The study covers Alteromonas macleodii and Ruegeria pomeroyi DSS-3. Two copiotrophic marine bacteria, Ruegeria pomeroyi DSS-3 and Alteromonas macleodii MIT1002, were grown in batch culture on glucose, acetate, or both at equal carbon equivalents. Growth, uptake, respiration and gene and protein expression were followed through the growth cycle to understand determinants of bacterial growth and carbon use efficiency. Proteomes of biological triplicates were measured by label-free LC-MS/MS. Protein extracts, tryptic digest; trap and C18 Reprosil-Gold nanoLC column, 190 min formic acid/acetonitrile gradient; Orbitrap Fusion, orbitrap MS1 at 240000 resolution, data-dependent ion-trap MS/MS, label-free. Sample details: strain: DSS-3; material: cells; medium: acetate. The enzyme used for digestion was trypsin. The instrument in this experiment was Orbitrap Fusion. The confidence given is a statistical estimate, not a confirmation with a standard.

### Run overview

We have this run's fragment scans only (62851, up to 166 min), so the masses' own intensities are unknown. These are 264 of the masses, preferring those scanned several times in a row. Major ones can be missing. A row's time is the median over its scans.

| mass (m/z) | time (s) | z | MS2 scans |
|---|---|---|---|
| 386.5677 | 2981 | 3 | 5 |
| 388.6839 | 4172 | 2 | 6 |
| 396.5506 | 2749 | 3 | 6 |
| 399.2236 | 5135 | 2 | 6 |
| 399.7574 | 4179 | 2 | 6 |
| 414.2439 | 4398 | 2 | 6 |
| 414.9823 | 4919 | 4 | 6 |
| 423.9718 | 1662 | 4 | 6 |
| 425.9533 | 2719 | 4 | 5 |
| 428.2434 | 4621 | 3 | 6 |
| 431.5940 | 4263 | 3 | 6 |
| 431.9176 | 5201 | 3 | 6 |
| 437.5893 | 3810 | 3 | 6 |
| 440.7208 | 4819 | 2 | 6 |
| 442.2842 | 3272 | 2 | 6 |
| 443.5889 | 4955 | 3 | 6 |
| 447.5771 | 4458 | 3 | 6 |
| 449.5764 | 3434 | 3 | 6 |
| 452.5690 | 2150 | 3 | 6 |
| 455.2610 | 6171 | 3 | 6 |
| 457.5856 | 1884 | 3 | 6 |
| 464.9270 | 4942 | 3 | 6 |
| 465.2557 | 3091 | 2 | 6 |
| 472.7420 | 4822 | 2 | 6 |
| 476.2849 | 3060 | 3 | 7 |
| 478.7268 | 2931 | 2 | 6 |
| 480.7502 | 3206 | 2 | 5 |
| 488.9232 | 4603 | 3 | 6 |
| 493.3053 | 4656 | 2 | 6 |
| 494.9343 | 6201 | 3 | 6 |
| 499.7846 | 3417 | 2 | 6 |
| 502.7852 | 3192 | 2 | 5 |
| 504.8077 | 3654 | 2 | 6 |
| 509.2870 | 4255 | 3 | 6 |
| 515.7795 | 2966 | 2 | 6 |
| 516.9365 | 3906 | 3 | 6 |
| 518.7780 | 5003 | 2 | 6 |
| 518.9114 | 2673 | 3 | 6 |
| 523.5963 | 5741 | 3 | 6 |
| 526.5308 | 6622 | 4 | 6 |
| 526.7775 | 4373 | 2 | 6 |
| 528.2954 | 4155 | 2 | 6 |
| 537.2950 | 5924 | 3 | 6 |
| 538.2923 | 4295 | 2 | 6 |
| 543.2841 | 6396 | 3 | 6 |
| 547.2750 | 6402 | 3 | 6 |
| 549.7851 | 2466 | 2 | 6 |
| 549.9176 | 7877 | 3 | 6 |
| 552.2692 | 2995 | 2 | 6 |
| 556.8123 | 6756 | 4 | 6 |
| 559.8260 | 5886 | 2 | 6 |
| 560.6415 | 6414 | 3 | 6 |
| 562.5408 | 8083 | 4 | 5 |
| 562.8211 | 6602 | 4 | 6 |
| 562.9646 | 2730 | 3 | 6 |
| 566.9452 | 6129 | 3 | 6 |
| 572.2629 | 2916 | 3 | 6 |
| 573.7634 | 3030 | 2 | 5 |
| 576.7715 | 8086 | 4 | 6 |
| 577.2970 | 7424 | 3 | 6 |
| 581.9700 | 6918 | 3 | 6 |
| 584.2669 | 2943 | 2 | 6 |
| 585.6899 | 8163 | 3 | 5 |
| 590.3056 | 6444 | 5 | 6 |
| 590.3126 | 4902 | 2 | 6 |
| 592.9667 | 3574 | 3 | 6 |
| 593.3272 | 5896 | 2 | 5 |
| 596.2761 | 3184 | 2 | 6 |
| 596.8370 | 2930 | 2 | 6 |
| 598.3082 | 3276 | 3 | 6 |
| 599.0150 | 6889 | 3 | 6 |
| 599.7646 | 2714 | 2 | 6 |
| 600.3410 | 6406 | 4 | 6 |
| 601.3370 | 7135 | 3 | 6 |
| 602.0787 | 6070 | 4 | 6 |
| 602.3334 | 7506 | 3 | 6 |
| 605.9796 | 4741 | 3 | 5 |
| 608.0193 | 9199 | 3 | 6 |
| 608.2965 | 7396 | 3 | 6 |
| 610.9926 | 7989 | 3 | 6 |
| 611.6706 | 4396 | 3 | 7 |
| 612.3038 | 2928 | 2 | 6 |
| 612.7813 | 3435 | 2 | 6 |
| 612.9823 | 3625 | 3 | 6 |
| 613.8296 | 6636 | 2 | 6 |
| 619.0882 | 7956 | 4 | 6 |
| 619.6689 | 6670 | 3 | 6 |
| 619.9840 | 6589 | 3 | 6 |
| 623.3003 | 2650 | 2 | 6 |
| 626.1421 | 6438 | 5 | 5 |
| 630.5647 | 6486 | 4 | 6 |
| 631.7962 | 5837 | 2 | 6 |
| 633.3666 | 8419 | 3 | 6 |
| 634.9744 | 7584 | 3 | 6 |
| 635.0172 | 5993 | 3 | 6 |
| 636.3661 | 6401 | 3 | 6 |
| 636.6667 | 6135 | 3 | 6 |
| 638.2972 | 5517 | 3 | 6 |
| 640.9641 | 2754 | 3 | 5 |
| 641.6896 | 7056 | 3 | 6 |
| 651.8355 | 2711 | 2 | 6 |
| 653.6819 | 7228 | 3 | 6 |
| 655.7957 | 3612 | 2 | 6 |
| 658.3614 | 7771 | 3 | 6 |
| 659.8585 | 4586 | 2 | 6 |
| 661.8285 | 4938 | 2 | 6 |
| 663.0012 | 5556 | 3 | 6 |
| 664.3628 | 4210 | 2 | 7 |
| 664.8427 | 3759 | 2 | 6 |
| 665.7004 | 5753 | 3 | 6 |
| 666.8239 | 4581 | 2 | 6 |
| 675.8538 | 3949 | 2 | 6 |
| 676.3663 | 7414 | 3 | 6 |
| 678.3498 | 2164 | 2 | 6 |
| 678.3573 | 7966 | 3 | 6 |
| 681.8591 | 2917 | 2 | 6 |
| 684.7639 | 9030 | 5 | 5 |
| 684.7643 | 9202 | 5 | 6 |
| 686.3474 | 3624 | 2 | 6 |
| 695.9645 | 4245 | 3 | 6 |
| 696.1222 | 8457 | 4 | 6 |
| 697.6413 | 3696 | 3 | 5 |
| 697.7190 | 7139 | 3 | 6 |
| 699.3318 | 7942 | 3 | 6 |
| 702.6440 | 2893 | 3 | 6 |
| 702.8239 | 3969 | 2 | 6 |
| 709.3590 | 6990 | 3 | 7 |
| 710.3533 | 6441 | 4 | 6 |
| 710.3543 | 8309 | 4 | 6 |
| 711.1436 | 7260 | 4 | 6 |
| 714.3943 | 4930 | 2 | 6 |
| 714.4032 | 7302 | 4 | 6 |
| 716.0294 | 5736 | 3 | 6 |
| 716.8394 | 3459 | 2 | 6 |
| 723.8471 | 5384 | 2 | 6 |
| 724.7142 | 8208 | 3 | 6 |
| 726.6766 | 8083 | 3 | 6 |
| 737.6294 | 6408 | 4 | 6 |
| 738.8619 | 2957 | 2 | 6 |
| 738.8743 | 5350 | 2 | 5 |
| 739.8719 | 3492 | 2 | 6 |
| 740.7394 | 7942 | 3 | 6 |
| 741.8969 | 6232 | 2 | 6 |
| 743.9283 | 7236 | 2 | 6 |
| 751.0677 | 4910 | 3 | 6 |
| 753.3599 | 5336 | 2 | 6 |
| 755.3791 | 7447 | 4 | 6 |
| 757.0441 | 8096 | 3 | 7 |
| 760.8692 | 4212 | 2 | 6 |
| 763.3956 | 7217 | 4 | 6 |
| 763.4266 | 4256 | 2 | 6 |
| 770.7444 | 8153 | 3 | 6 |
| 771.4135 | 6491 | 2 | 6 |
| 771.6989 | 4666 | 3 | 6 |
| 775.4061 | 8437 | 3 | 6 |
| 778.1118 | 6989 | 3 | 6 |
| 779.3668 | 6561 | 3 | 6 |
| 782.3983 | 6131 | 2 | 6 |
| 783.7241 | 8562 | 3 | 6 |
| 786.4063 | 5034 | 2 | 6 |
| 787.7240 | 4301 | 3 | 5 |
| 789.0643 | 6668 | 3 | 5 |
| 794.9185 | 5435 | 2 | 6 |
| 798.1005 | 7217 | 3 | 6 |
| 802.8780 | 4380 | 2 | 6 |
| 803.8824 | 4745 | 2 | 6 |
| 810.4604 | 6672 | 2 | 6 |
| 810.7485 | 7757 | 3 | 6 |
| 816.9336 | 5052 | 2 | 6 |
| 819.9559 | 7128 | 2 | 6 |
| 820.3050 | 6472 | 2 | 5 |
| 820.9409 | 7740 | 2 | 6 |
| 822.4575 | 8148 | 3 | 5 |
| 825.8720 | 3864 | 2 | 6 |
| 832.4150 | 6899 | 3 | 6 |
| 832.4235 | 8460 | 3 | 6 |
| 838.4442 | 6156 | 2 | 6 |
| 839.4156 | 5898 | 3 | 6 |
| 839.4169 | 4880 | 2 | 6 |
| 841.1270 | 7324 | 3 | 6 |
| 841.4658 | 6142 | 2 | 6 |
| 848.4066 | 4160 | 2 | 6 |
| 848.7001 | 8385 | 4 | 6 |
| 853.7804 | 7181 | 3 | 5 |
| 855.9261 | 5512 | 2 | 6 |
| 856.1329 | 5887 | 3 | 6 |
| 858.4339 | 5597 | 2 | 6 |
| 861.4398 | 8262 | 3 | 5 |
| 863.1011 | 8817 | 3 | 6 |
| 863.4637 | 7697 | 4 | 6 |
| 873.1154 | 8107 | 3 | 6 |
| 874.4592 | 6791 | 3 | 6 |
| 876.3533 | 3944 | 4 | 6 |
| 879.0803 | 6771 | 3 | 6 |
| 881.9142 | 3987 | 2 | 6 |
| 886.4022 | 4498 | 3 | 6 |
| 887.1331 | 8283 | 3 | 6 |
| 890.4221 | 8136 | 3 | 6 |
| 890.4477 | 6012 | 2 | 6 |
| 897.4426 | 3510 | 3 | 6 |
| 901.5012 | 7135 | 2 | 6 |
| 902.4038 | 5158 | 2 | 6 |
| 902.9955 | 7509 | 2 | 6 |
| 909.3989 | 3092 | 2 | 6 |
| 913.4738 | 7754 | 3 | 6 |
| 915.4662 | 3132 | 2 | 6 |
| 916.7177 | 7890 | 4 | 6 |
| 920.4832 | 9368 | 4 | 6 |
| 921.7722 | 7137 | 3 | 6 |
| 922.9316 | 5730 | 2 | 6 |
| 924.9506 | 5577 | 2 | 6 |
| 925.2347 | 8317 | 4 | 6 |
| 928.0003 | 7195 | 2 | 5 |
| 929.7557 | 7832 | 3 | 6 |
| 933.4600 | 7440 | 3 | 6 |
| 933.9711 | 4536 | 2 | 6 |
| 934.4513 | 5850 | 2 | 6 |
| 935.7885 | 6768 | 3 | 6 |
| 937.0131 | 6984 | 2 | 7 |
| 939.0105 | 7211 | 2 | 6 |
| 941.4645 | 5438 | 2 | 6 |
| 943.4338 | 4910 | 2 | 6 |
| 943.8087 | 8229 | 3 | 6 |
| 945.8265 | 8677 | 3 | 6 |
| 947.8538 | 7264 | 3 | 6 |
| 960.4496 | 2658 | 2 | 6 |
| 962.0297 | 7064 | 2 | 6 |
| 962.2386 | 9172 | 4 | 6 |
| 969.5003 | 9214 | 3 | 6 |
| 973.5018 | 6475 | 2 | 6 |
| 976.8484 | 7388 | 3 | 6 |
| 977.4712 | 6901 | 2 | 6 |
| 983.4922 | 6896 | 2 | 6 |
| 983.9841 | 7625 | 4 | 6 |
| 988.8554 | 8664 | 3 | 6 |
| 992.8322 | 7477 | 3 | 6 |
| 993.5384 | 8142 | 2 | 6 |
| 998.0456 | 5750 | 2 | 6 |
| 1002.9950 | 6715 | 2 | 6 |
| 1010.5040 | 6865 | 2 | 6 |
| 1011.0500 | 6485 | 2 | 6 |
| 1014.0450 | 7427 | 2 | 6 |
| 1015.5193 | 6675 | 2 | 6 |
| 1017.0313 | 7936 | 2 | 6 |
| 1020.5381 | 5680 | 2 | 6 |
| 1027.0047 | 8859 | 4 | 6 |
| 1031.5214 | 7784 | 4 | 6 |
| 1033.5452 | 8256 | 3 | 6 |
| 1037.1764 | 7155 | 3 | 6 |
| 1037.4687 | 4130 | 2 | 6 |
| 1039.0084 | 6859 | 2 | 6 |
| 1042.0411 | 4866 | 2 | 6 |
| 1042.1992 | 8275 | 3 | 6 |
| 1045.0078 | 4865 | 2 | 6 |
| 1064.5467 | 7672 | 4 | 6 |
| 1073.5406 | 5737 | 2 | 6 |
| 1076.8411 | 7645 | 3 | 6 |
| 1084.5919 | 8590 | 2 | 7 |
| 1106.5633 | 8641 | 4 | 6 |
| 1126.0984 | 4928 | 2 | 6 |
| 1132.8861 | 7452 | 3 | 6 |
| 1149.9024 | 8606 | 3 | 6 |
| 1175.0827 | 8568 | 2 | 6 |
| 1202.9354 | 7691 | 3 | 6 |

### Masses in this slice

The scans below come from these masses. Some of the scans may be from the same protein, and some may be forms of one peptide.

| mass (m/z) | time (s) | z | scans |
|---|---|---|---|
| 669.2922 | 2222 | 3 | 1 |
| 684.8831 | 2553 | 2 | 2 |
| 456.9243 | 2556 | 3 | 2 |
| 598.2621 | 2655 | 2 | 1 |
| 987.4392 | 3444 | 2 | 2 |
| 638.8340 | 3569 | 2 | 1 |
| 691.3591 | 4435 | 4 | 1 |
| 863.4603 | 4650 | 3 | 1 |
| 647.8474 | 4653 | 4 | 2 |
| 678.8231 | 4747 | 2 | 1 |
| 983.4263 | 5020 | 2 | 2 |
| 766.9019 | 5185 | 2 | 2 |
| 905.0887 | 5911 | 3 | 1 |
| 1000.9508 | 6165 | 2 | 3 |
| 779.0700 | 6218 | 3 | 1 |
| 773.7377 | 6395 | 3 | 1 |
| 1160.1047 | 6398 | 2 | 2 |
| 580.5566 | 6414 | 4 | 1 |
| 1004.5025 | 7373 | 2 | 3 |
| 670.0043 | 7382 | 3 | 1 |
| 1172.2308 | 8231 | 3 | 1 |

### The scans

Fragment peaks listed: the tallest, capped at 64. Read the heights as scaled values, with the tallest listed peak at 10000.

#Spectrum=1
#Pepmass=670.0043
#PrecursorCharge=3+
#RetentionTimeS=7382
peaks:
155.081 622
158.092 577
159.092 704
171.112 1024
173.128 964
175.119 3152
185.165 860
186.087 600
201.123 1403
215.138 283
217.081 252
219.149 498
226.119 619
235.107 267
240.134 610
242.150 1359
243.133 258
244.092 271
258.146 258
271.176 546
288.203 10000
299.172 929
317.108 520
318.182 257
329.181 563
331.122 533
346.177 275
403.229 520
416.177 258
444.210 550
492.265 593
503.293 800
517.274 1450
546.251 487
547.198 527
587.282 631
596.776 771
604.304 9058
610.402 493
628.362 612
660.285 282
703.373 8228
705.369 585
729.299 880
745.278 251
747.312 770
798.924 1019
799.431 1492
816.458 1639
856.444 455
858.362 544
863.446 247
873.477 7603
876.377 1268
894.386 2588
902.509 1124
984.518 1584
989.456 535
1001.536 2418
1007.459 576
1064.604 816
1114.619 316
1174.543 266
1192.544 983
ID: LSGADTDSFLQGLVSNDIR
Match probability: 0.99
Not ruled out: none
What each peak is: y1 (175.119), y2 (288.203), y3 (403.229), y4 (517.274), y5 (604.304), y6 (703.373), y7 (816.458), y8 (873.477), y9 (1001.536), y10 (1114.619), b2 (201.123), b3 (258.146), b4 (329.181), b5 (444.210), b7 (660.285), b8 (747.312), b9 (894.386), b10 (1007.459), b12 (1192.544), y1-NH3 (158.092), y2-NH3 (271.176), y5-NH3 (587.282), y7-NH3 (799.431), y8-NH3 (856.444), y9-NH3 (984.518), y9-H2O^2 (492.265), b3-H2O (240.134), b8-H2O (729.299), b9-H2O (876.377), b10-H2O (989.456), b12-H2O (1174.543), a2 (173.128), GL internal (171.112), QG internal (186.087), DT internal (217.081), SF internal (235.107), LQ internal (242.150), GAD internal (244.092), LQG internal (299.172), SND internal (317.108), SGAD internal (331.122), VSND internal (416.177)

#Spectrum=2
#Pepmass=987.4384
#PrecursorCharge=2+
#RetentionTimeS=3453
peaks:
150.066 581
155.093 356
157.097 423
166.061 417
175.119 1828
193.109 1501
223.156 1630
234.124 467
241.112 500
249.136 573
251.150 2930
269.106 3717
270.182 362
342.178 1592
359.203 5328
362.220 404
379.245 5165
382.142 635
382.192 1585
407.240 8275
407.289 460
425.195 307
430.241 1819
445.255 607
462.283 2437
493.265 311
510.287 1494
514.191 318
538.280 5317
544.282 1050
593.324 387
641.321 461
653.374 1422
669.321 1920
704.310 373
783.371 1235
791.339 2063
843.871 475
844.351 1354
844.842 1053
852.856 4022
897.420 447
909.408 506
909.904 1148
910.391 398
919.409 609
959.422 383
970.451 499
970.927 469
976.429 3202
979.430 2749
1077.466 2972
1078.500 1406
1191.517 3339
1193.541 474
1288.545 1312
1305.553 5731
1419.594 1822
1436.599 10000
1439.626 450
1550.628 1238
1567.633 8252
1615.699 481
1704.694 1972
ID: GVLHMMNNTGQSC[Carbamidomethyl]NAPSR
Match probability: 0.99
Not ruled out: none
What each peak is: y1 (175.119), y3 (359.203), y4 (430.241), y5 (544.282), y6 (704.310), y7 (791.339), y8 (919.409), y9 (976.429), y10 (1077.466), y11 (1191.517), y12 (1305.553), y13 (1436.599), y14 (1567.633), y15 (1704.694), y15^2 (852.856), y16^2 (909.408), b2 (157.097), b3 (270.182), b4 (407.240), b5 (538.280), b6 (669.321), b7 (783.371), b8 (897.420), b15 (1615.699), y3-NH3 (342.178), y12-NH3 (1288.545), y13-NH3 (1419.594), y14-NH3 (1550.628), y15-NH3^2 (844.351), a4 (379.245), a5 (510.287), a6 (641.321), LH-CO internal (223.156), HM-CO internal (241.112), LH internal (251.150), HM internal (269.106), LHM internal (382.192), HMMN internal (514.191)

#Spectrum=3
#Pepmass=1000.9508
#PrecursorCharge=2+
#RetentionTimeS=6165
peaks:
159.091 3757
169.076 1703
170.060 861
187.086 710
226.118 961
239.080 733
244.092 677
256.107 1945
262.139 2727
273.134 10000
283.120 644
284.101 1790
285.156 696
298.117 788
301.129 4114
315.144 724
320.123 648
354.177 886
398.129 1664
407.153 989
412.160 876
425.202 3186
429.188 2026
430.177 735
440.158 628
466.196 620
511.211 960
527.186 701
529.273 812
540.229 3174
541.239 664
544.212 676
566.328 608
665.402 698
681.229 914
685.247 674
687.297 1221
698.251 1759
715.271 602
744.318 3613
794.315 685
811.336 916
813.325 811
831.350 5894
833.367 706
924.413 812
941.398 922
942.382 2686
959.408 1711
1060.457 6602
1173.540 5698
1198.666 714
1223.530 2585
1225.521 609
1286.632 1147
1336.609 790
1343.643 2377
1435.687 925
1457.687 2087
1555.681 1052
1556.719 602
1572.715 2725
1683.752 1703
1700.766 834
ID: NWQDNGLLTQSGFDYDK
Match probability: 0.99
Not ruled out: none
What each peak is: y2 (262.139), y3 (425.202), y4 (540.229), y5 (687.297), y6 (744.318), y7 (831.350), y8 (959.408), y9 (1060.457), y10 (1173.540), y11 (1286.632), y12 (1343.643), y13 (1457.687), y14 (1572.715), y15 (1700.766), b2 (301.129), b3 (429.188), b4 (544.212), b6 (715.271), y8-H2O (941.398), y8-NH3 (942.382), y14-NH3 (1555.681), y15-NH3 (1683.752), b2-H2O (283.120), b2-NH3 (284.101), b3-NH3 (412.160), b4-NH3 (527.186), b6-NH3 (698.251), b7-NH3 (811.336), b8-NH3 (924.413), a2 (273.134), QD internal (244.092), NGL internal (285.156), WQ internal (315.144), GFD internal (320.123), SGFD internal (407.153), immonium W (159.091)

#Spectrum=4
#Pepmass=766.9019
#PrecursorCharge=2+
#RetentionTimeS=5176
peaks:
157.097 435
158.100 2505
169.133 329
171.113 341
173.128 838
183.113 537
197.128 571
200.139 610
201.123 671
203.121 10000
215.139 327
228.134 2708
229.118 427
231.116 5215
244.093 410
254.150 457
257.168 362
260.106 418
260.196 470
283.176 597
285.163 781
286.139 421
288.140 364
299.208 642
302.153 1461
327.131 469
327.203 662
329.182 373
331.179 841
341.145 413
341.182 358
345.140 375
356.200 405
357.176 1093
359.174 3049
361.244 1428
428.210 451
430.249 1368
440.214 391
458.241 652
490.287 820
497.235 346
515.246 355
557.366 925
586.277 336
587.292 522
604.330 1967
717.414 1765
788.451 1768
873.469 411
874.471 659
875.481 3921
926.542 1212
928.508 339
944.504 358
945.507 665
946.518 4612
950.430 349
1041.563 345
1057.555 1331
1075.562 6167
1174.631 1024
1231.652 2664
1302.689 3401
ID: MVAGVEASALNETLK
Match probability: 0.99
Not ruled out: none
What each peak is: y2 (260.196), y3 (361.244), y4 (490.287), y5 (604.330), y6 (717.414), y7 (788.451), y8 (875.481), y9 (946.518), y10 (1075.562), y11 (1174.631), y12 (1231.652), y13 (1302.689), b2 (231.116), b3 (302.153), b4 (359.174), b5 (458.241), y9-H2O (928.508), y10-H2O (1057.555), a2 (203.121), a4 (331.179), a5 (430.249), GV internal (157.097), VA internal (171.113), TL-H2O internal (197.128), LN-CO internal (200.139), VE-CO internal (201.123), TL internal (215.139), LN internal (228.134), VE internal (229.118), NE internal (244.093), GVE internal (286.139), NET-H2O internal (327.131), VAGV internal (327.203), NET internal (345.140), LNE internal (357.176), ALNE internal (428.210)

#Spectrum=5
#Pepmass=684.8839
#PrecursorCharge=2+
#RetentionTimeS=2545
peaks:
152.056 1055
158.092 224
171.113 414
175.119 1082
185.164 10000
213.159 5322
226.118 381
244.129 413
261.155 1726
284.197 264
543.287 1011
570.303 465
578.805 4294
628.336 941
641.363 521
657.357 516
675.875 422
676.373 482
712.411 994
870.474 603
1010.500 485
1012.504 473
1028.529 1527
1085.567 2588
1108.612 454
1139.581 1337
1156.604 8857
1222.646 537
ID: LVAGGTGRPEGLNK
Match probability: 0.99
Not ruled out: none
What each peak is: y2 (261.155), y6 (657.357), y8 (870.474), y11 (1085.567), y11^2 (543.287), y12 (1156.604), y12^2 (578.805), y13^2 (628.336), b2 (213.159), b3 (284.197), b8 (712.411), b12 (1108.612), b13 (1222.646), y2-NH3 (244.129), y12-NH3 (1139.581), a2 (185.164), precursor-H2O^2 (675.875), precursor-NH3^2 (676.373), VA internal (171.113)

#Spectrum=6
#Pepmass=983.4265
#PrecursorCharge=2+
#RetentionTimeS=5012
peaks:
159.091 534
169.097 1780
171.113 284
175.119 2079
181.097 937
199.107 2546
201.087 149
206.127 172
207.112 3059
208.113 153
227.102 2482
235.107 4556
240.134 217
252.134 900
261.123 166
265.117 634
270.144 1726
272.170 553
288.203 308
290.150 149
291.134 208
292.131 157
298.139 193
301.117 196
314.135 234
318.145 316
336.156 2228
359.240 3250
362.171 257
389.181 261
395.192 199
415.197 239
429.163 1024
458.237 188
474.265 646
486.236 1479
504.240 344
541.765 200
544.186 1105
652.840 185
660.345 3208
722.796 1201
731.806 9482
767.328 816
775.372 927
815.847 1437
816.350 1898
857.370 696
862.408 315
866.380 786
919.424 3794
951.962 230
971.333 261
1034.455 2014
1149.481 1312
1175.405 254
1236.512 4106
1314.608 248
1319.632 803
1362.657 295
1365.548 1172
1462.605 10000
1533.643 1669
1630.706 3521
ID: AYTPAPESDDGSDWDAIR
Match probability: 0.99
Not ruled out: none
What each peak is: y1 (175.119), y2 (288.203), y3 (359.240), y4 (474.265), y5 (660.345), y6 (775.372), y7 (862.408), y8 (919.424), y9 (1034.455), y10 (1149.481), y11 (1236.512), y12 (1365.548), y13 (1462.605), y13^2 (731.806), y14 (1533.643), y14^2 (767.328), y15 (1630.706), y15^2 (815.847), y16^2 (866.380), b2 (235.107), b3 (336.156), b5 (504.240), y13-H2O^2 (722.796), y16-H2O^2 (857.370), b3-H2O (318.145), b4-H2O (415.197), b5-H2O (486.236), a2 (207.112), PA internal (169.097), TP-CO internal (171.113), TP-H2O internal (181.097), TP internal (199.107), PE internal (227.102), TPA-H2O internal (252.134), YT internal (265.117), TPA internal (270.144), APE internal (298.139), PES internal (314.135), YTP internal (362.171), PAPE internal (395.192), PESD internal (429.163), PESDD internal (544.186), immonium W (159.091), a2 isotope (208.113), y15^2 isotope (816.350)

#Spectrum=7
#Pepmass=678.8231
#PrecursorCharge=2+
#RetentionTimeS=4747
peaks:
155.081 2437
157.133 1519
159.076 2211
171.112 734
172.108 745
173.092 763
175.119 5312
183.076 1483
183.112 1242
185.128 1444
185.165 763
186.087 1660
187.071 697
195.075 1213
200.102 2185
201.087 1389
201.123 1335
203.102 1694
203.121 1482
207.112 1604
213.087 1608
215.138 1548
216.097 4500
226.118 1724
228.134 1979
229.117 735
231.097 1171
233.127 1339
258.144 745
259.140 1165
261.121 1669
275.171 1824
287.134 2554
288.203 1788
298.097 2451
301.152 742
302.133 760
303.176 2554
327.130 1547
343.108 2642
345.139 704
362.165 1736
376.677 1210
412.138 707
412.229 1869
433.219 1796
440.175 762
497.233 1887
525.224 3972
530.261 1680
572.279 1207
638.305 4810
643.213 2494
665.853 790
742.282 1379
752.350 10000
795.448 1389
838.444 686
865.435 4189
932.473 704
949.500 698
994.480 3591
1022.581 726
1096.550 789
ID: HC[Carbamidomethyl]GGLLNIETGGAG with an M+1 precursor
Match probability: 0.90
Not ruled out: none
What each peak is: y4 (261.121), y5 (362.165), b2 (298.097), b4 (412.138), b5 (525.224), b6 (638.305), b7 (752.350), b7^2 (376.677), b8 (865.435), b8^2 (433.219), b9 (994.480), y3-H2O (186.087), TGG internal (216.097), GGL internal (228.134), TGGA internal (287.134), ETGG internal (345.139)

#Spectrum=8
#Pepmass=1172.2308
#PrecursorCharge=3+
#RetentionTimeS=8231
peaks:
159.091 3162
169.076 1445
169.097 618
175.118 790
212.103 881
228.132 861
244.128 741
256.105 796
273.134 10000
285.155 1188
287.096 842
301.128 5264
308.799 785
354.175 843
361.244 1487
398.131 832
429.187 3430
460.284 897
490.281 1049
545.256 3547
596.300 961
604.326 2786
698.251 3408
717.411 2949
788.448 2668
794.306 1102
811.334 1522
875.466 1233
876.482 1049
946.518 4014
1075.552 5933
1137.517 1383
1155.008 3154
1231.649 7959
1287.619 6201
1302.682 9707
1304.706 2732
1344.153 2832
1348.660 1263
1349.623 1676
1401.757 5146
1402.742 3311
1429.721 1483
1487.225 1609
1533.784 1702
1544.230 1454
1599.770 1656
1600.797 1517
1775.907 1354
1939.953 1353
Against scan 3, the neutral mass is about 1513.78 Da heavier. The peaks in common include that scan's b2 and b3. Moved by the same mass: that scan's y2 to 1775.907 (y17 here).
ID: NWQDNGLLTQSGFDYDKMVAGVEASALNETLK
Match probability: 0.99
Not ruled out: none
What each peak is: y3 (361.244), y4 (490.281), y5 (604.326), y6 (717.411), y7 (788.448), y9 (946.518), y10 (1075.552), y12 (1231.649), y13 (1302.682), y14 (1401.757), y17 (1775.907), y24^2 (1287.619), y25^2 (1344.153), b2 (301.128), b3 (429.187), b6-NH3 (698.251), b7-NH3 (811.334), a2 (273.134), LN internal (228.132), DK internal (244.128), NGL internal (285.155), DNG internal (287.096), immonium W (159.091)

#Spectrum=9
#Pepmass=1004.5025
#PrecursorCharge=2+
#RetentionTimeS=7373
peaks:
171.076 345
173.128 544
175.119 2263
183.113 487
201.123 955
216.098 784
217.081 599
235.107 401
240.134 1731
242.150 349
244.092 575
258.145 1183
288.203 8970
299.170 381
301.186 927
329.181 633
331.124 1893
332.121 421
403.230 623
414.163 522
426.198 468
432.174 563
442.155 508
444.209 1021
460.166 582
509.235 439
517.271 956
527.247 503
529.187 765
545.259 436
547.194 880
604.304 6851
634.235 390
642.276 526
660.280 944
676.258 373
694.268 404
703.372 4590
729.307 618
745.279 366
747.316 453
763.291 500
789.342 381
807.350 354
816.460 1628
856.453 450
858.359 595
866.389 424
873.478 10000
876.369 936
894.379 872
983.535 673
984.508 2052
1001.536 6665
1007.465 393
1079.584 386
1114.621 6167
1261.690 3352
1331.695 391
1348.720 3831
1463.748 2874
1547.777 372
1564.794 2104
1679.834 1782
The same neutral mass as scan 1, in a different charge state and at about the same time. The peaks in common include that scan's y3, y4, y5, y6, y7, y8, y9 and y10.
ID: LSGADTDSFLQGLVSNDIR
Match probability: 0.99
Not ruled out: none
What each peak is: y1 (175.119), y2 (288.203), y3 (403.230), y4 (517.271), y5 (604.304), y6 (703.372), y7 (816.460), y8 (873.478), y9 (1001.536), y10 (1114.621), y11 (1261.690), y12 (1348.720), y13 (1463.748), y14 (1564.794), y15 (1679.834), b2 (201.123), b3 (258.145), b4 (329.181), b5 (444.209), b6 (545.259), b7 (660.280), b8 (747.316), b9 (894.379), b10 (1007.465), y8-NH3 (856.453), y9-H2O (983.535), y9-NH3 (984.508), y12-NH3 (1331.695), y14-NH3 (1547.777), b2-H2O (183.113), b3-H2O (240.134), b5-H2O (426.198), b6-H2O (527.247), b7-H2O (642.276), b8-H2O (729.307), b9-H2O (876.369), a2 (173.128), a4 (301.186), a9 (866.389), SGA internal (216.098), DT internal (217.081), SF internal (235.107), LQ internal (242.150), GAD internal (244.092), LQG internal (299.170), SGAD internal (331.124)

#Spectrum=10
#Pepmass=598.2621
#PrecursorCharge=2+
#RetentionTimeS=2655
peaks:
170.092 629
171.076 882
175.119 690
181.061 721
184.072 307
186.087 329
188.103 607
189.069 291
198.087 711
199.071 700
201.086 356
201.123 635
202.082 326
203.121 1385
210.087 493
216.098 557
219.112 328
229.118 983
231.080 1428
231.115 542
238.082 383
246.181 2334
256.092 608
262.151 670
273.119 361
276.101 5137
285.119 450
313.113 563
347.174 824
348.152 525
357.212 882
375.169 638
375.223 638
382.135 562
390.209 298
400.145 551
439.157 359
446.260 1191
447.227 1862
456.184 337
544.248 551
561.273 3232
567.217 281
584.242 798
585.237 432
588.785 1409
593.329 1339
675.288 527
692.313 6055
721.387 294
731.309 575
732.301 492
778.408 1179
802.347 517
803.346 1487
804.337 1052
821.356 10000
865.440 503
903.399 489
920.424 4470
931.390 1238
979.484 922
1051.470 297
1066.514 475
ID: SGMVEMNGQSR
Match probability: 0.99
Not ruled out: none
What each peak is: y1 (175.119), y2 (262.151), y3 (390.209), y4 (447.227), y5 (561.273), y6 (692.313), y7 (821.356), y8 (920.424), y9 (1051.470), b3 (276.101), b4 (375.169), y5-NH3 (544.248), y6-NH3 (675.288), y7-H2O (803.346), y8-NH3 (903.399), a4 (347.174), GQ internal (186.087), GM internal (189.069), VE-CO internal (201.123), MV-CO internal (203.121), VE internal (229.118), MV internal (231.115)
Probable co-eluting peptide: QSGGSGQFAEVK (2+, m/z 597.79): b2 (216.098), y2 (246.181), b3 (273.119), y3 (375.223), y4 (446.260), y5 (593.329), y6 (721.387), y7 (778.408), y8 (865.440), y10 (979.484), y11 (1066.514)

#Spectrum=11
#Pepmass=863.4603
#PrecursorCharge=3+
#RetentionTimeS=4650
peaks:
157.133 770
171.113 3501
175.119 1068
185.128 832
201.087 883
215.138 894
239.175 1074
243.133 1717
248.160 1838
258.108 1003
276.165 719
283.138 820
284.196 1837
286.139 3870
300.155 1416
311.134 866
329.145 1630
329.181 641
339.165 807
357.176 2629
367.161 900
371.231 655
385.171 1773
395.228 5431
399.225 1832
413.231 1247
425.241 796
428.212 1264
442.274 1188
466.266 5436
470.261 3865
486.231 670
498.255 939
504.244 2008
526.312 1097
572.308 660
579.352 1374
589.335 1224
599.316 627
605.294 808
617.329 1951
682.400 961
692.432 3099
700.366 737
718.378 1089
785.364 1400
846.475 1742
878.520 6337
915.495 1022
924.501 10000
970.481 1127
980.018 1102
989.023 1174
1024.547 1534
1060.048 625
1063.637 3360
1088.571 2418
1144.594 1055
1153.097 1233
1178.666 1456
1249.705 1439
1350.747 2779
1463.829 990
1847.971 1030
ID: VAIEGAAEPGTEITADGKPVGVLHTR
Match probability: 0.99
Not ruled out: none
What each peak is: y1 (175.119), y2 (276.165), y4 (526.312), y6 (682.400), y8 (878.520), y10 (1063.637), y11 (1178.666), y12 (1249.705), y13 (1350.747), y14 (1463.829), y18^2 (924.501), y19^2 (989.023), y20^2 (1024.547), y21^2 (1060.048), y23^2 (1153.097), b2 (171.113), b3 (284.196), b5 (470.261), b23^2 (1088.571), y18-H2O^2 (915.495), y19-H2O^2 (980.018), b4-H2O (395.228), AI-CO internal (157.133), AI internal (185.128), AE internal (201.087), IT internal (215.138), IE internal (243.133), EGA internal (258.108), IEG internal (300.155), EGAA internal (329.145), EPGT internal (385.171), PGTEI internal (498.255)

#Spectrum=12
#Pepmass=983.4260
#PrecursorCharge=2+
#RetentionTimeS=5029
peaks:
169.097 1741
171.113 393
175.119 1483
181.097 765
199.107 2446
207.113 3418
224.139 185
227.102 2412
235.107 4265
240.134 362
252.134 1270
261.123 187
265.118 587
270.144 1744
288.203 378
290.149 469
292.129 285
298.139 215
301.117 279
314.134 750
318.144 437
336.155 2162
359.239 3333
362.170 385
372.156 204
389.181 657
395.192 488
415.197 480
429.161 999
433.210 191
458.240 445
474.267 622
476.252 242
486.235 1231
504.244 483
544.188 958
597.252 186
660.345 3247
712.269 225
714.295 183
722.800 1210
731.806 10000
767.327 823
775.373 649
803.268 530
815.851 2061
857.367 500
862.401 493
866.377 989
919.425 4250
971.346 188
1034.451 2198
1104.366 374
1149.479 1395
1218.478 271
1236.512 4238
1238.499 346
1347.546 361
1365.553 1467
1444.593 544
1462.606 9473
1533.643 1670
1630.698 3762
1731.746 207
Same precursor as scan 6 and at about the same time. Shared peaks include scan 6's y12, y13, y13^2, y14, y14^2, y15, y15^2 and y16^2.
ID: AYTPAPESDDGSDWDAIR
Match probability: 0.99
Not ruled out: none
What each peak is: y1 (175.119), y2 (288.203), y3 (359.239), y4 (474.267), y5 (660.345), y6 (775.373), y7 (862.401), y8 (919.425), y9 (1034.451), y10 (1149.479), y11 (1236.512), y12 (1365.553), y13 (1462.606), y13^2 (731.806), y14 (1533.643), y14^2 (767.327), y15 (1630.698), y15^2 (815.851), y16 (1731.746), y16^2 (866.377), b2 (235.107), b3 (336.155), b4 (433.210), b5 (504.244), y12-H2O (1347.546), y13-H2O (1444.593), y13-H2O^2 (722.800), y16-H2O^2 (857.367), b3-H2O (318.144), b4-H2O (415.197), b5-H2O (486.235), a2 (207.113), a5 (476.252), PA internal (169.097), TP-CO internal (171.113), TP-H2O internal (181.097), TP internal (199.107), PE internal (227.102), TPA-H2O internal (252.134), YT internal (265.118), TPA internal (270.144), APE internal (298.139), PES internal (314.134), YTP internal (362.170), PAPE internal (395.192), PESD internal (429.161), PESDD internal (544.188), PAPESD internal (597.252)

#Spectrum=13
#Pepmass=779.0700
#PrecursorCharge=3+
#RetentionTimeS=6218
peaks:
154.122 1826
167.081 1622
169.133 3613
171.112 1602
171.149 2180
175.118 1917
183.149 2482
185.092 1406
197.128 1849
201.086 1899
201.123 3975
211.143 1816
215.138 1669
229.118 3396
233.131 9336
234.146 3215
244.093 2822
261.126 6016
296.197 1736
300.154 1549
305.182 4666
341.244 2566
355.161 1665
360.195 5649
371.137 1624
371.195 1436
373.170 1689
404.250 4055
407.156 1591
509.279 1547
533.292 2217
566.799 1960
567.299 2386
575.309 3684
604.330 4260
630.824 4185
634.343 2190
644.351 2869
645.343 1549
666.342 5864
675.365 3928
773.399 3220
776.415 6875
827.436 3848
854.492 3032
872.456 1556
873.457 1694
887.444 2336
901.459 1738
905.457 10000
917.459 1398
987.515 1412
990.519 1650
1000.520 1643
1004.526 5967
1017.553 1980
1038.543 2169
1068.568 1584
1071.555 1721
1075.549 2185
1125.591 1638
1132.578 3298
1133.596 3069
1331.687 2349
ID: M[Oxidation]LVQRPIYDQAVETAAEVASK
Match probability: 0.99
Not ruled out: none
What each peak is: y2 (234.146), y3 (305.182), y4 (404.250), y5 (533.292), y6 (604.330), y7 (675.365), y8 (776.415), y9 (905.457), y10 (1004.526), b2 (261.126), b3 (360.195), b5 (644.351), b7 (854.492), b8 (1017.553), b8^2 (509.279), b9 (1132.578), b9^2 (566.799), b10^2 (630.824), b11 (1331.687), b11^2 (666.342), y9-H2O (887.444), b2-CH4SO (197.128), b3-CH4SO (296.197), b8-NH3 (1000.520), a2 (233.131), precursor-NH3^3 (773.399), AV internal (171.112), PI-CO internal (183.149), AE internal (201.086), VE-CO internal (201.123), PI internal (211.143), VE internal (229.118), DQ internal (244.093), AVE internal (300.154), AAEV internal (371.195), ETAA internal (373.170), YDQ internal (407.156), b9^2 isotope (567.299)

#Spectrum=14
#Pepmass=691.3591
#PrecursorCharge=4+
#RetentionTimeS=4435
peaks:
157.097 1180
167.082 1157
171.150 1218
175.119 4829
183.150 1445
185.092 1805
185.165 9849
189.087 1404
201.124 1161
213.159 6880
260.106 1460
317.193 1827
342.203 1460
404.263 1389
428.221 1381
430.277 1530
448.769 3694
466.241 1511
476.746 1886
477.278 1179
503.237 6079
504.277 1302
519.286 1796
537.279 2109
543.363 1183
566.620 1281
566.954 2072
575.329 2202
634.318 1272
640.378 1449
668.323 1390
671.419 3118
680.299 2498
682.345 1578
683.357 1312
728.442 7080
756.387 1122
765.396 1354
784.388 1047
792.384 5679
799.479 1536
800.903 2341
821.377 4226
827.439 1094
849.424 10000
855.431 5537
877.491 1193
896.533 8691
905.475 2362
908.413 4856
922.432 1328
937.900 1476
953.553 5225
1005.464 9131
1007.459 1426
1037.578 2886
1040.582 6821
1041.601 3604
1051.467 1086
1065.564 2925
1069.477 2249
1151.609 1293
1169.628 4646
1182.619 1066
ID: TSVDRPGAAPLPPNEQNLLGTDDTKR
Match probability: 0.90
Not ruled out: none
What each peak is: y1 (175.119), y3 (404.263), y4 (519.286), y5 (634.318), y7 (792.384), y8 (905.475), y14^2 (800.903), y15^2 (849.424), y15^3 (566.620), b2 (189.087), b8 (784.388), b9 (855.431), b9^2 (428.221), b10^2 (476.746), b11 (1065.564), a9 (827.439), a11 (1037.578), PPNEQN internal (680.299), y15^3 isotope (566.954)
Probable co-eluting peptide: LVESGPAGGAILAAR (2+, m/z 691.40): b2 (213.159), y3 (317.193), b3 (342.203), y4 (430.277), y5 (543.363), y7 (671.419), y8 (728.442), y9 (799.479), y10 (896.533), y11 (953.553), y12 (1040.582), y13 (1169.628)

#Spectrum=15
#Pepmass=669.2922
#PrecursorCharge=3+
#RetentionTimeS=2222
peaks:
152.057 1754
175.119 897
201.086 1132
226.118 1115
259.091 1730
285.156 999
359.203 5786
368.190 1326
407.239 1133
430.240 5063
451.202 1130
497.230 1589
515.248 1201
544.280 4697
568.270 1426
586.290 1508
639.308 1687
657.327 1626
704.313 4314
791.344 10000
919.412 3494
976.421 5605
Against scan 2, this peptide measures about 31.99 Da heavier. The peaks in common include that scan's b4, y1, y3, y4, y5, y6, y7 and y9.
ID: GVLHM[Oxidation]M[Oxidation]NNTGQSC[Carbamidomethyl]NAPSR
Match probability: 0.99
Not ruled out: none
What each peak is: y1 (175.119), y3 (359.203), y4 (430.240), y5 (544.280), y6 (704.313), y7 (791.344), y9 (976.421), b4 (407.239), y8-H2O^2 (451.202)

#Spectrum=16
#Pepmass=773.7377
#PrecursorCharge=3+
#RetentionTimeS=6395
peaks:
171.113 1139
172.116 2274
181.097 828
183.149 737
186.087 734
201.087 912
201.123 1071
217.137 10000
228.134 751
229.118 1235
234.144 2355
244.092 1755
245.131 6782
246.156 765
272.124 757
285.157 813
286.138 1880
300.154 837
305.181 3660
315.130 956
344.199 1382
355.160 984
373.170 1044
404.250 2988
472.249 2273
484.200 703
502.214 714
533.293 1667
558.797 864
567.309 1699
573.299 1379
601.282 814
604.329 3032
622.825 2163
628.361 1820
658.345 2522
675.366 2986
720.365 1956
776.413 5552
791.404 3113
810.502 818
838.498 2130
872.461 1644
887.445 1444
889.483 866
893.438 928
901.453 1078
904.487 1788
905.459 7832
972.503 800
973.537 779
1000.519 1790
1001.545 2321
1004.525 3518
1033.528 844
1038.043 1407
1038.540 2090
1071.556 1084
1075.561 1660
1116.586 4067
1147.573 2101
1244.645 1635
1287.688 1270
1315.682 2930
Compared with scan 13, this peptide measures about 16.00 Da lighter. The peaks in common include that scan's y3, y4, y5, y6, y7, y8, y9 and y10. Moved by the same mass: scan 13's b2 to 245.131, b3 to 344.199, b5 to 628.361, b7 to 838.498, b9 to 1116.586.
ID: MLVQRPIYDQAVETAAEVASK
Match probability: 0.99
Not ruled out: none
What each peak is: y2 (234.144), y3 (305.181), y4 (404.250), y5 (533.293), y6 (604.329), y7 (675.366), y8 (776.413), y9 (905.459), y10 (1004.525), y11 (1075.561), y19^2 (1038.043), b2 (245.131), b3 (344.199), b5 (628.361), b7 (838.498), b9 (1116.586), b9^2 (558.797), b10 (1244.645), b10^2 (622.825), b11 (1315.682), b11^2 (658.345), y9-H2O (887.445), a2 (217.137), a7 (810.502), a11 (1287.688), AV internal (171.113), AE internal (201.087), VE-CO internal (201.123), VQ internal (228.134), VE internal (229.118), DQ internal (244.092), AAE internal (272.124), AVE internal (300.154), DQA internal (315.130), ETAA internal (373.170), y19^2 isotope (1038.540)
Probable co-eluting peptide: GDIINELAFTPEAR (2+, m/z 773.40): y2 (246.156), b3 (286.138), y4 (472.249), y5 (573.299), y6 (720.365), y7 (791.404), y8 (904.487), y9 (1033.528), y10 (1147.573)

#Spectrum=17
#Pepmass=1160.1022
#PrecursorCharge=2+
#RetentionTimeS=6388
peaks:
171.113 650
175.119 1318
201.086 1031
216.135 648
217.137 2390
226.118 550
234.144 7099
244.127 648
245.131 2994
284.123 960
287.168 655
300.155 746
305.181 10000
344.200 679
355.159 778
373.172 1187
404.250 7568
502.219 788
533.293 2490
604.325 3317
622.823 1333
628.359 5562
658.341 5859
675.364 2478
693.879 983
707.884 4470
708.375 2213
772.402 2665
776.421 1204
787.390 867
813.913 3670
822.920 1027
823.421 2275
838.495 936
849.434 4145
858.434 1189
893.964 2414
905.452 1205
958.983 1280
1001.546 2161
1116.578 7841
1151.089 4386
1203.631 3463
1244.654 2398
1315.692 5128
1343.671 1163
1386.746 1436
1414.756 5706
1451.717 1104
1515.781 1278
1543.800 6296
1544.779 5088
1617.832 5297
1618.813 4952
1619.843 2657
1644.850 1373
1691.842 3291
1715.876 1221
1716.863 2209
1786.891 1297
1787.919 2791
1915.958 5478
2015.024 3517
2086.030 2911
Same neutral mass as scan 16, in a different charge state and at about the same time. Recurring here: scan 16's y2, y3, y4, y5, y6, y7, y8 and y9.
ID: MLVQRPIYDQAVETAAEVASK
Match probability: 0.99
Not ruled out: none
What each peak is: y2 (234.144), y3 (305.181), y4 (404.250), y5 (533.293), y6 (604.325), y7 (675.364), y8 (776.421), y9 (905.452), y12 (1203.631), y16 (1691.842), b2 (245.131), b3 (344.200), b5 (628.359), b7 (838.495), b8 (1001.546), b9 (1116.578), b10 (1244.654), b10^2 (622.823), b11 (1315.692), b11^2 (658.341), b12 (1414.756), b12^2 (707.884), b13 (1543.800), b13^2 (772.402), b14 (1644.850), b14^2 (822.920), b15 (1715.876), b15^2 (858.434), b16 (1786.891), b16^2 (893.964), b17 (1915.958), b18 (2015.024), b19 (2086.030), y2-H2O (216.135), y3-H2O (287.168), b6-NH3 (708.375), b14-H2O^2 (813.913), b15-H2O^2 (849.434), a2 (217.137), a12 (1386.746), precursor-H2O^2 (1151.089), AV internal (171.113), AE internal (201.086), TAA-H2O internal (226.118), TAA internal (244.127), AVE internal (300.155), ETAA internal (373.172)

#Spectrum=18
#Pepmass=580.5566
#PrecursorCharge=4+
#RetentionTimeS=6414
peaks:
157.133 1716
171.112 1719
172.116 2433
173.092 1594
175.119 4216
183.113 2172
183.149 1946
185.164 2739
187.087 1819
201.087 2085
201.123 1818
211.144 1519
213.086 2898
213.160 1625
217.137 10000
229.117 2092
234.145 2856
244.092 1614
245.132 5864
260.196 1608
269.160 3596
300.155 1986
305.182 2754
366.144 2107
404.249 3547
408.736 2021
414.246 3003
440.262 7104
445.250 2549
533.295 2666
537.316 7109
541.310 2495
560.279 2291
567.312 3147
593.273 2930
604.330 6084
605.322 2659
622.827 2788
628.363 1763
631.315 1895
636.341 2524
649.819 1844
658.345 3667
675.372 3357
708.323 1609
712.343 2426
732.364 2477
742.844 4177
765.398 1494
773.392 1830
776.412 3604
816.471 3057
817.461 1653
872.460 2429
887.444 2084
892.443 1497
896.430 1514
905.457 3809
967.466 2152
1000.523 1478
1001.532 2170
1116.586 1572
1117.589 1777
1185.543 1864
The same neutral mass as scan 16, at another charge and at about the same time. Shared peaks include that scan's y2, y3, y4, y5, y6, y7, y8 and y9.
ID: MLVQRPIYDQAVETAAEVASK
Match probability: 0.99
Not ruled out: none
What each peak is: y2 (234.145), y3 (305.182), y4 (404.249), y5 (533.295), y6 (604.330), y7 (675.372), y8 (776.412), y9 (905.457), b2 (245.132), b5 (628.363), b9 (1116.586), b10^2 (622.827), b11^2 (658.345), y9-H2O (887.444), a2 (217.137), AVE internal (300.155), b9 isotope (1117.589)

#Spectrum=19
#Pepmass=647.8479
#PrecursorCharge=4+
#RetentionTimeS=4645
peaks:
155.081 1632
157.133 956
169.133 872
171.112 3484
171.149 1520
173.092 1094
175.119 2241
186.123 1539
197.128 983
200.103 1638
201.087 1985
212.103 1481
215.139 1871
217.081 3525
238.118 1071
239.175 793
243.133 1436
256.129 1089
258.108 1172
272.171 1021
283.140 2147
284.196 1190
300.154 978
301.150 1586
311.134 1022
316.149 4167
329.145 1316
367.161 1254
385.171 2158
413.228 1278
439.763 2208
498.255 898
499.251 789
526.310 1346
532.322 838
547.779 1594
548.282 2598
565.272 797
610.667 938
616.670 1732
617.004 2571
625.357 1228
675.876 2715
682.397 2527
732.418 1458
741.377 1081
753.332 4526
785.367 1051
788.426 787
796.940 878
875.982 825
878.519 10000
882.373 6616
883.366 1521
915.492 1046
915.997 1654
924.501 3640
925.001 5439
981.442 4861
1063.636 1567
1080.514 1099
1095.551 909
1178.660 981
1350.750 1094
The same neutral mass as scan 11, at another charge and at about the same time. Shared peaks include scan 11's y1, y4, y6, y8, y10, y11, y13 and y18^2.
ID: VAIEGAAEPGTEITADGKPVGVLHTR
Match probability: 0.99
Not ruled out: none
What each peak is: y1 (175.119), y3 (413.228), y4 (526.310), y6 (682.397), y8 (878.519), y8^2 (439.763), y10 (1063.636), y10^2 (532.322), y11 (1178.660), y12^2 (625.357), y13 (1350.750), y13^2 (675.876), y14^2 (732.418), y15^2 (796.940), y17^2 (875.982), y18^2 (924.501), y18^3 (616.670), b2 (171.112), b3 (284.196), b8 (741.377), y15-NH3^2 (788.426), y18-H2O^2 (915.492), GAA internal (200.103), PGT-H2O internal (238.118), PGT internal (256.129), EGA internal (258.108), IEG internal (300.154), DGK internal (301.150), EGAA internal (329.145), EPGT internal (385.171), PGTEI internal (498.255), y18^3 isotope (617.004), y18-H2O^2 isotope (915.997), y18^2 isotope (925.001)

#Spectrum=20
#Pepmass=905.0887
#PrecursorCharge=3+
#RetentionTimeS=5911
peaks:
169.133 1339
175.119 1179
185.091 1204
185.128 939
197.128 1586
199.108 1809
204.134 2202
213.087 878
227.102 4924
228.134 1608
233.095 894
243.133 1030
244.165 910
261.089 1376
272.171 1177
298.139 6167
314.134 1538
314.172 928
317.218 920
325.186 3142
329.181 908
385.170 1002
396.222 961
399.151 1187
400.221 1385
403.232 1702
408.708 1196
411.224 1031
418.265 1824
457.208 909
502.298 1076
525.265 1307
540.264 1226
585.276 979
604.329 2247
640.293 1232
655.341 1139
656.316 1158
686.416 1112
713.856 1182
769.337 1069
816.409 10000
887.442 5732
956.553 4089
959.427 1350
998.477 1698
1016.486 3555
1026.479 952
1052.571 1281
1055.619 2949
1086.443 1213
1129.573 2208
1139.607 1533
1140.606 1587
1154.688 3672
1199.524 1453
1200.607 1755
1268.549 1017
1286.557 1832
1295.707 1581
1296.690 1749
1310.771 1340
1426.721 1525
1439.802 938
ID: MEPVQAEDEGLSPEALEAPDGETLGK with an M+1 precursor
Match probability: 0.99
Not ruled out: none
What each peak is: y2 (204.134), y3 (317.218), y4 (418.265), y6 (604.329), y8 (816.409), y8^2 (408.708), y9 (887.442), y10 (1016.486), y11 (1129.573), y12 (1200.607), y14^2 (713.856), b2 (261.089), b4 (457.208), b5 (585.276), b10 (1086.443), b11 (1199.524), b12 (1286.557), y10-H2O (998.477), b12-H2O (1268.549), a2 (233.095), PV-CO internal (169.133), SP internal (185.091), AL internal (185.128), PV internal (197.128), EP-CO internal (199.108), PD internal (213.087), EP internal (227.102), VQ internal (228.134), LE internal (243.133), PEA internal (298.139), SPE internal (314.134), EAL internal (314.172), PVQ internal (325.186), SPEA internal (385.170), PVQA internal (396.222), PDGE internal (399.151), PEAL internal (411.224), PVQAE internal (525.265), PEALE internal (540.264), PVQAED internal (640.293)

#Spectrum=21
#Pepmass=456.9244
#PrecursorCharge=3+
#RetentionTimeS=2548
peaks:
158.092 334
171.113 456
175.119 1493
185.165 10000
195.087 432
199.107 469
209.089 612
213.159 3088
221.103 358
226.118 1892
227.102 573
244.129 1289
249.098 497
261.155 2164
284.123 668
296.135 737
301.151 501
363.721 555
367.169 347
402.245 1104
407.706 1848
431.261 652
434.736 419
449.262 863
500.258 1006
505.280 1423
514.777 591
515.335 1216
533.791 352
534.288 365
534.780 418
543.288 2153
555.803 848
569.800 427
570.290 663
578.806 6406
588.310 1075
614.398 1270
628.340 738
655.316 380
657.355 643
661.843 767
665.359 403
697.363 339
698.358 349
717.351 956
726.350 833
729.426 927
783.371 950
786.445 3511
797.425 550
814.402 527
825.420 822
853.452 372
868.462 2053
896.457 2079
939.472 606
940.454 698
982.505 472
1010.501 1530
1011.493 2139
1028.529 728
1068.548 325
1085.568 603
Same neutral mass as scan 5, in a different charge state and at about the same time. Shared peaks include scan 5's b2, y2, y6, y11, y11^2, y12^2 and y13^2.
ID: LVAGGTGRPEGLNK
Match probability: 0.99
Not ruled out: none
What each peak is: y2 (261.155), y4 (431.261), y6 (657.355), y10^2 (514.777), y11 (1085.568), y11^2 (543.288), y12^2 (578.806), y13^2 (628.340), b2 (213.159), y2-NH3 (244.129), y8-NH3 (853.452), y11-NH3 (1068.548), y11-H2O^2 (534.288), y11-NH3^2 (534.780), y12-H2O^2 (569.800), y12-NH3^2 (570.290), a2 (185.165), VA internal (171.113), PE-CO internal (199.107), PE internal (227.102), PEG internal (284.123)

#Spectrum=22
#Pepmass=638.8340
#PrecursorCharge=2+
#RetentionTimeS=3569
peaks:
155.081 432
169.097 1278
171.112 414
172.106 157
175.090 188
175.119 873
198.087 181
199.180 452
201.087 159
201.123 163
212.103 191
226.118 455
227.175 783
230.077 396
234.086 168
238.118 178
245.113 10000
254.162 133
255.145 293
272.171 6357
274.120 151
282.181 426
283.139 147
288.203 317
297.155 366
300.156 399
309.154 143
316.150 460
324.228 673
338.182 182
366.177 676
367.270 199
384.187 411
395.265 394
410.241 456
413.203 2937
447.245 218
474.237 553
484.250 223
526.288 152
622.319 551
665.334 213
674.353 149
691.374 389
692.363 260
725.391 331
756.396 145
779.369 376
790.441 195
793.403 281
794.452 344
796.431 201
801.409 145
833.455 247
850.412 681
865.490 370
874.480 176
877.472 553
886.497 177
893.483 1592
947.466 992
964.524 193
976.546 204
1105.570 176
ID: GTGPAPAGALPDPR
Match probability: 0.99
Not ruled out: none
What each peak is: y1 (175.119), y2 (272.171), y4 (484.250), y7 (725.391), y8 (796.431), y9 (893.483), y9^2 (447.245), y10 (964.524), b5 (384.187), y2-H2O (254.162), y2-NH3 (255.145), b3-H2O (198.087), b5-H2O (366.177), GPA internal (226.118), ALP internal (282.181), APAG internal (297.155), PAGAL internal (410.241)

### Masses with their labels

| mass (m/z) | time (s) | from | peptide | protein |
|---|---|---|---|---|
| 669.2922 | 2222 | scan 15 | GVLHM[Oxidation]M[Oxidation]NNTGQSC[Carbamidomethyl]NAPSR | Aldehyde dehydrogenase family protein (Q5LN30) |
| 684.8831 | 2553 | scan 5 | LVAGGTGRPEGLNK | Aldehyde dehydrogenase family protein (Q5LN30) |
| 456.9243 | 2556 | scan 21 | LVAGGTGRPEGLNK | Aldehyde dehydrogenase family protein (Q5LN30) |
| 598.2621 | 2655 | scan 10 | SGMVEMNGQSR | Aldehyde dehydrogenase family protein (Q5LN30) |
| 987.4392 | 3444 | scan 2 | GVLHMMNNTGQSC[Carbamidomethyl]NAPSR | Aldehyde dehydrogenase family protein (Q5LN30) |
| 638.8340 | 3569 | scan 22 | GTGPAPAGALPDPR | Aminomethyl transferase family protein (Q5LU13) |
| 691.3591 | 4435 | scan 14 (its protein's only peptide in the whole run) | TSVDRPGAAPLPPNEQNLLGTDDTKR | yejE (rests on one peptide) |
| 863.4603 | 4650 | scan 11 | VAIEGAAEPGTEITADGKPVGVLHTR | Aminomethyl transferase family protein (Q5LU13) |
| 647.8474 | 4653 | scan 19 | VAIEGAAEPGTEITADGKPVGVLHTR | Aminomethyl transferase family protein (Q5LU13) |
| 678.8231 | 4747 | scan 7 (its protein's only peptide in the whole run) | HC[Carbamidomethyl]GGLLNIETGGAG with an M+1 precursor | Cation channel family protein (Q5LTJ3) (rests on one peptide) |
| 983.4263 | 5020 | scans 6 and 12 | AYTPAPESDDGSDWDAIR | Aminomethyl transferase family protein (Q5LU13) |
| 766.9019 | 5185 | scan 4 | MVAGVEASALNETLK | Mucin-associated surface protein (Q5LSB3) |
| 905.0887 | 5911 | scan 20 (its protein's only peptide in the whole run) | MEPVQAEDEGLSPEALEAPDGETLGK with an M+1 precursor | DNA-binding protein, putative (Q5LLH1) (rests on one peptide) |
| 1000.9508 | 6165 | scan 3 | NWQDNGLLTQSGFDYDK | Mucin-associated surface protein (Q5LSB3) |
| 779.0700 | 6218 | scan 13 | M[Oxidation]LVQRPIYDQAVETAAEVASK | Aldehyde dehydrogenase family protein (Q5LN30) |
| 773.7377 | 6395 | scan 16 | MLVQRPIYDQAVETAAEVASK | Aldehyde dehydrogenase family protein (Q5LN30) |
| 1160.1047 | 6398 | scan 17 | MLVQRPIYDQAVETAAEVASK | Aldehyde dehydrogenase family protein (Q5LN30) |
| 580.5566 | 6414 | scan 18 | MLVQRPIYDQAVETAAEVASK | Aldehyde dehydrogenase family protein (Q5LN30) |
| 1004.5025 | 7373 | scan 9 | LSGADTDSFLQGLVSNDIR | Aminomethyl transferase family protein (Q5LU13) |
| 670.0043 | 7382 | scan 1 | LSGADTDSFLQGLVSNDIR | Aminomethyl transferase family protein (Q5LU13) |
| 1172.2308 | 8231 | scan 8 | NWQDNGLLTQSGFDYDKMVAGVEASALNETLK | Mucin-associated surface protein (Q5LSB3) |

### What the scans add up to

- Scans 1, 6, 9, 11, 12, 19 and 22: 4 peptides of Aminomethyl transferase family protein (SPO1246, Q5LU13). These scans cover residues 9-27, 95-108, 116-133 and 191-216 of its 244 residues.
- Scans 2, 5, 10, 13, 15, 16, 17, 18 and 21: 4 peptides of Aldehyde dehydrogenase family protein (SPO3382, Q5LN30). These scans cover residues 270-308, 347-360 and 431-441 of its 479 residues.
- Scans 3, 4 and 8: 3 peptides of Mucin-associated surface protein (SPO1855, Q5LSB3). These scans cover residues 166-197 of its 227 residues.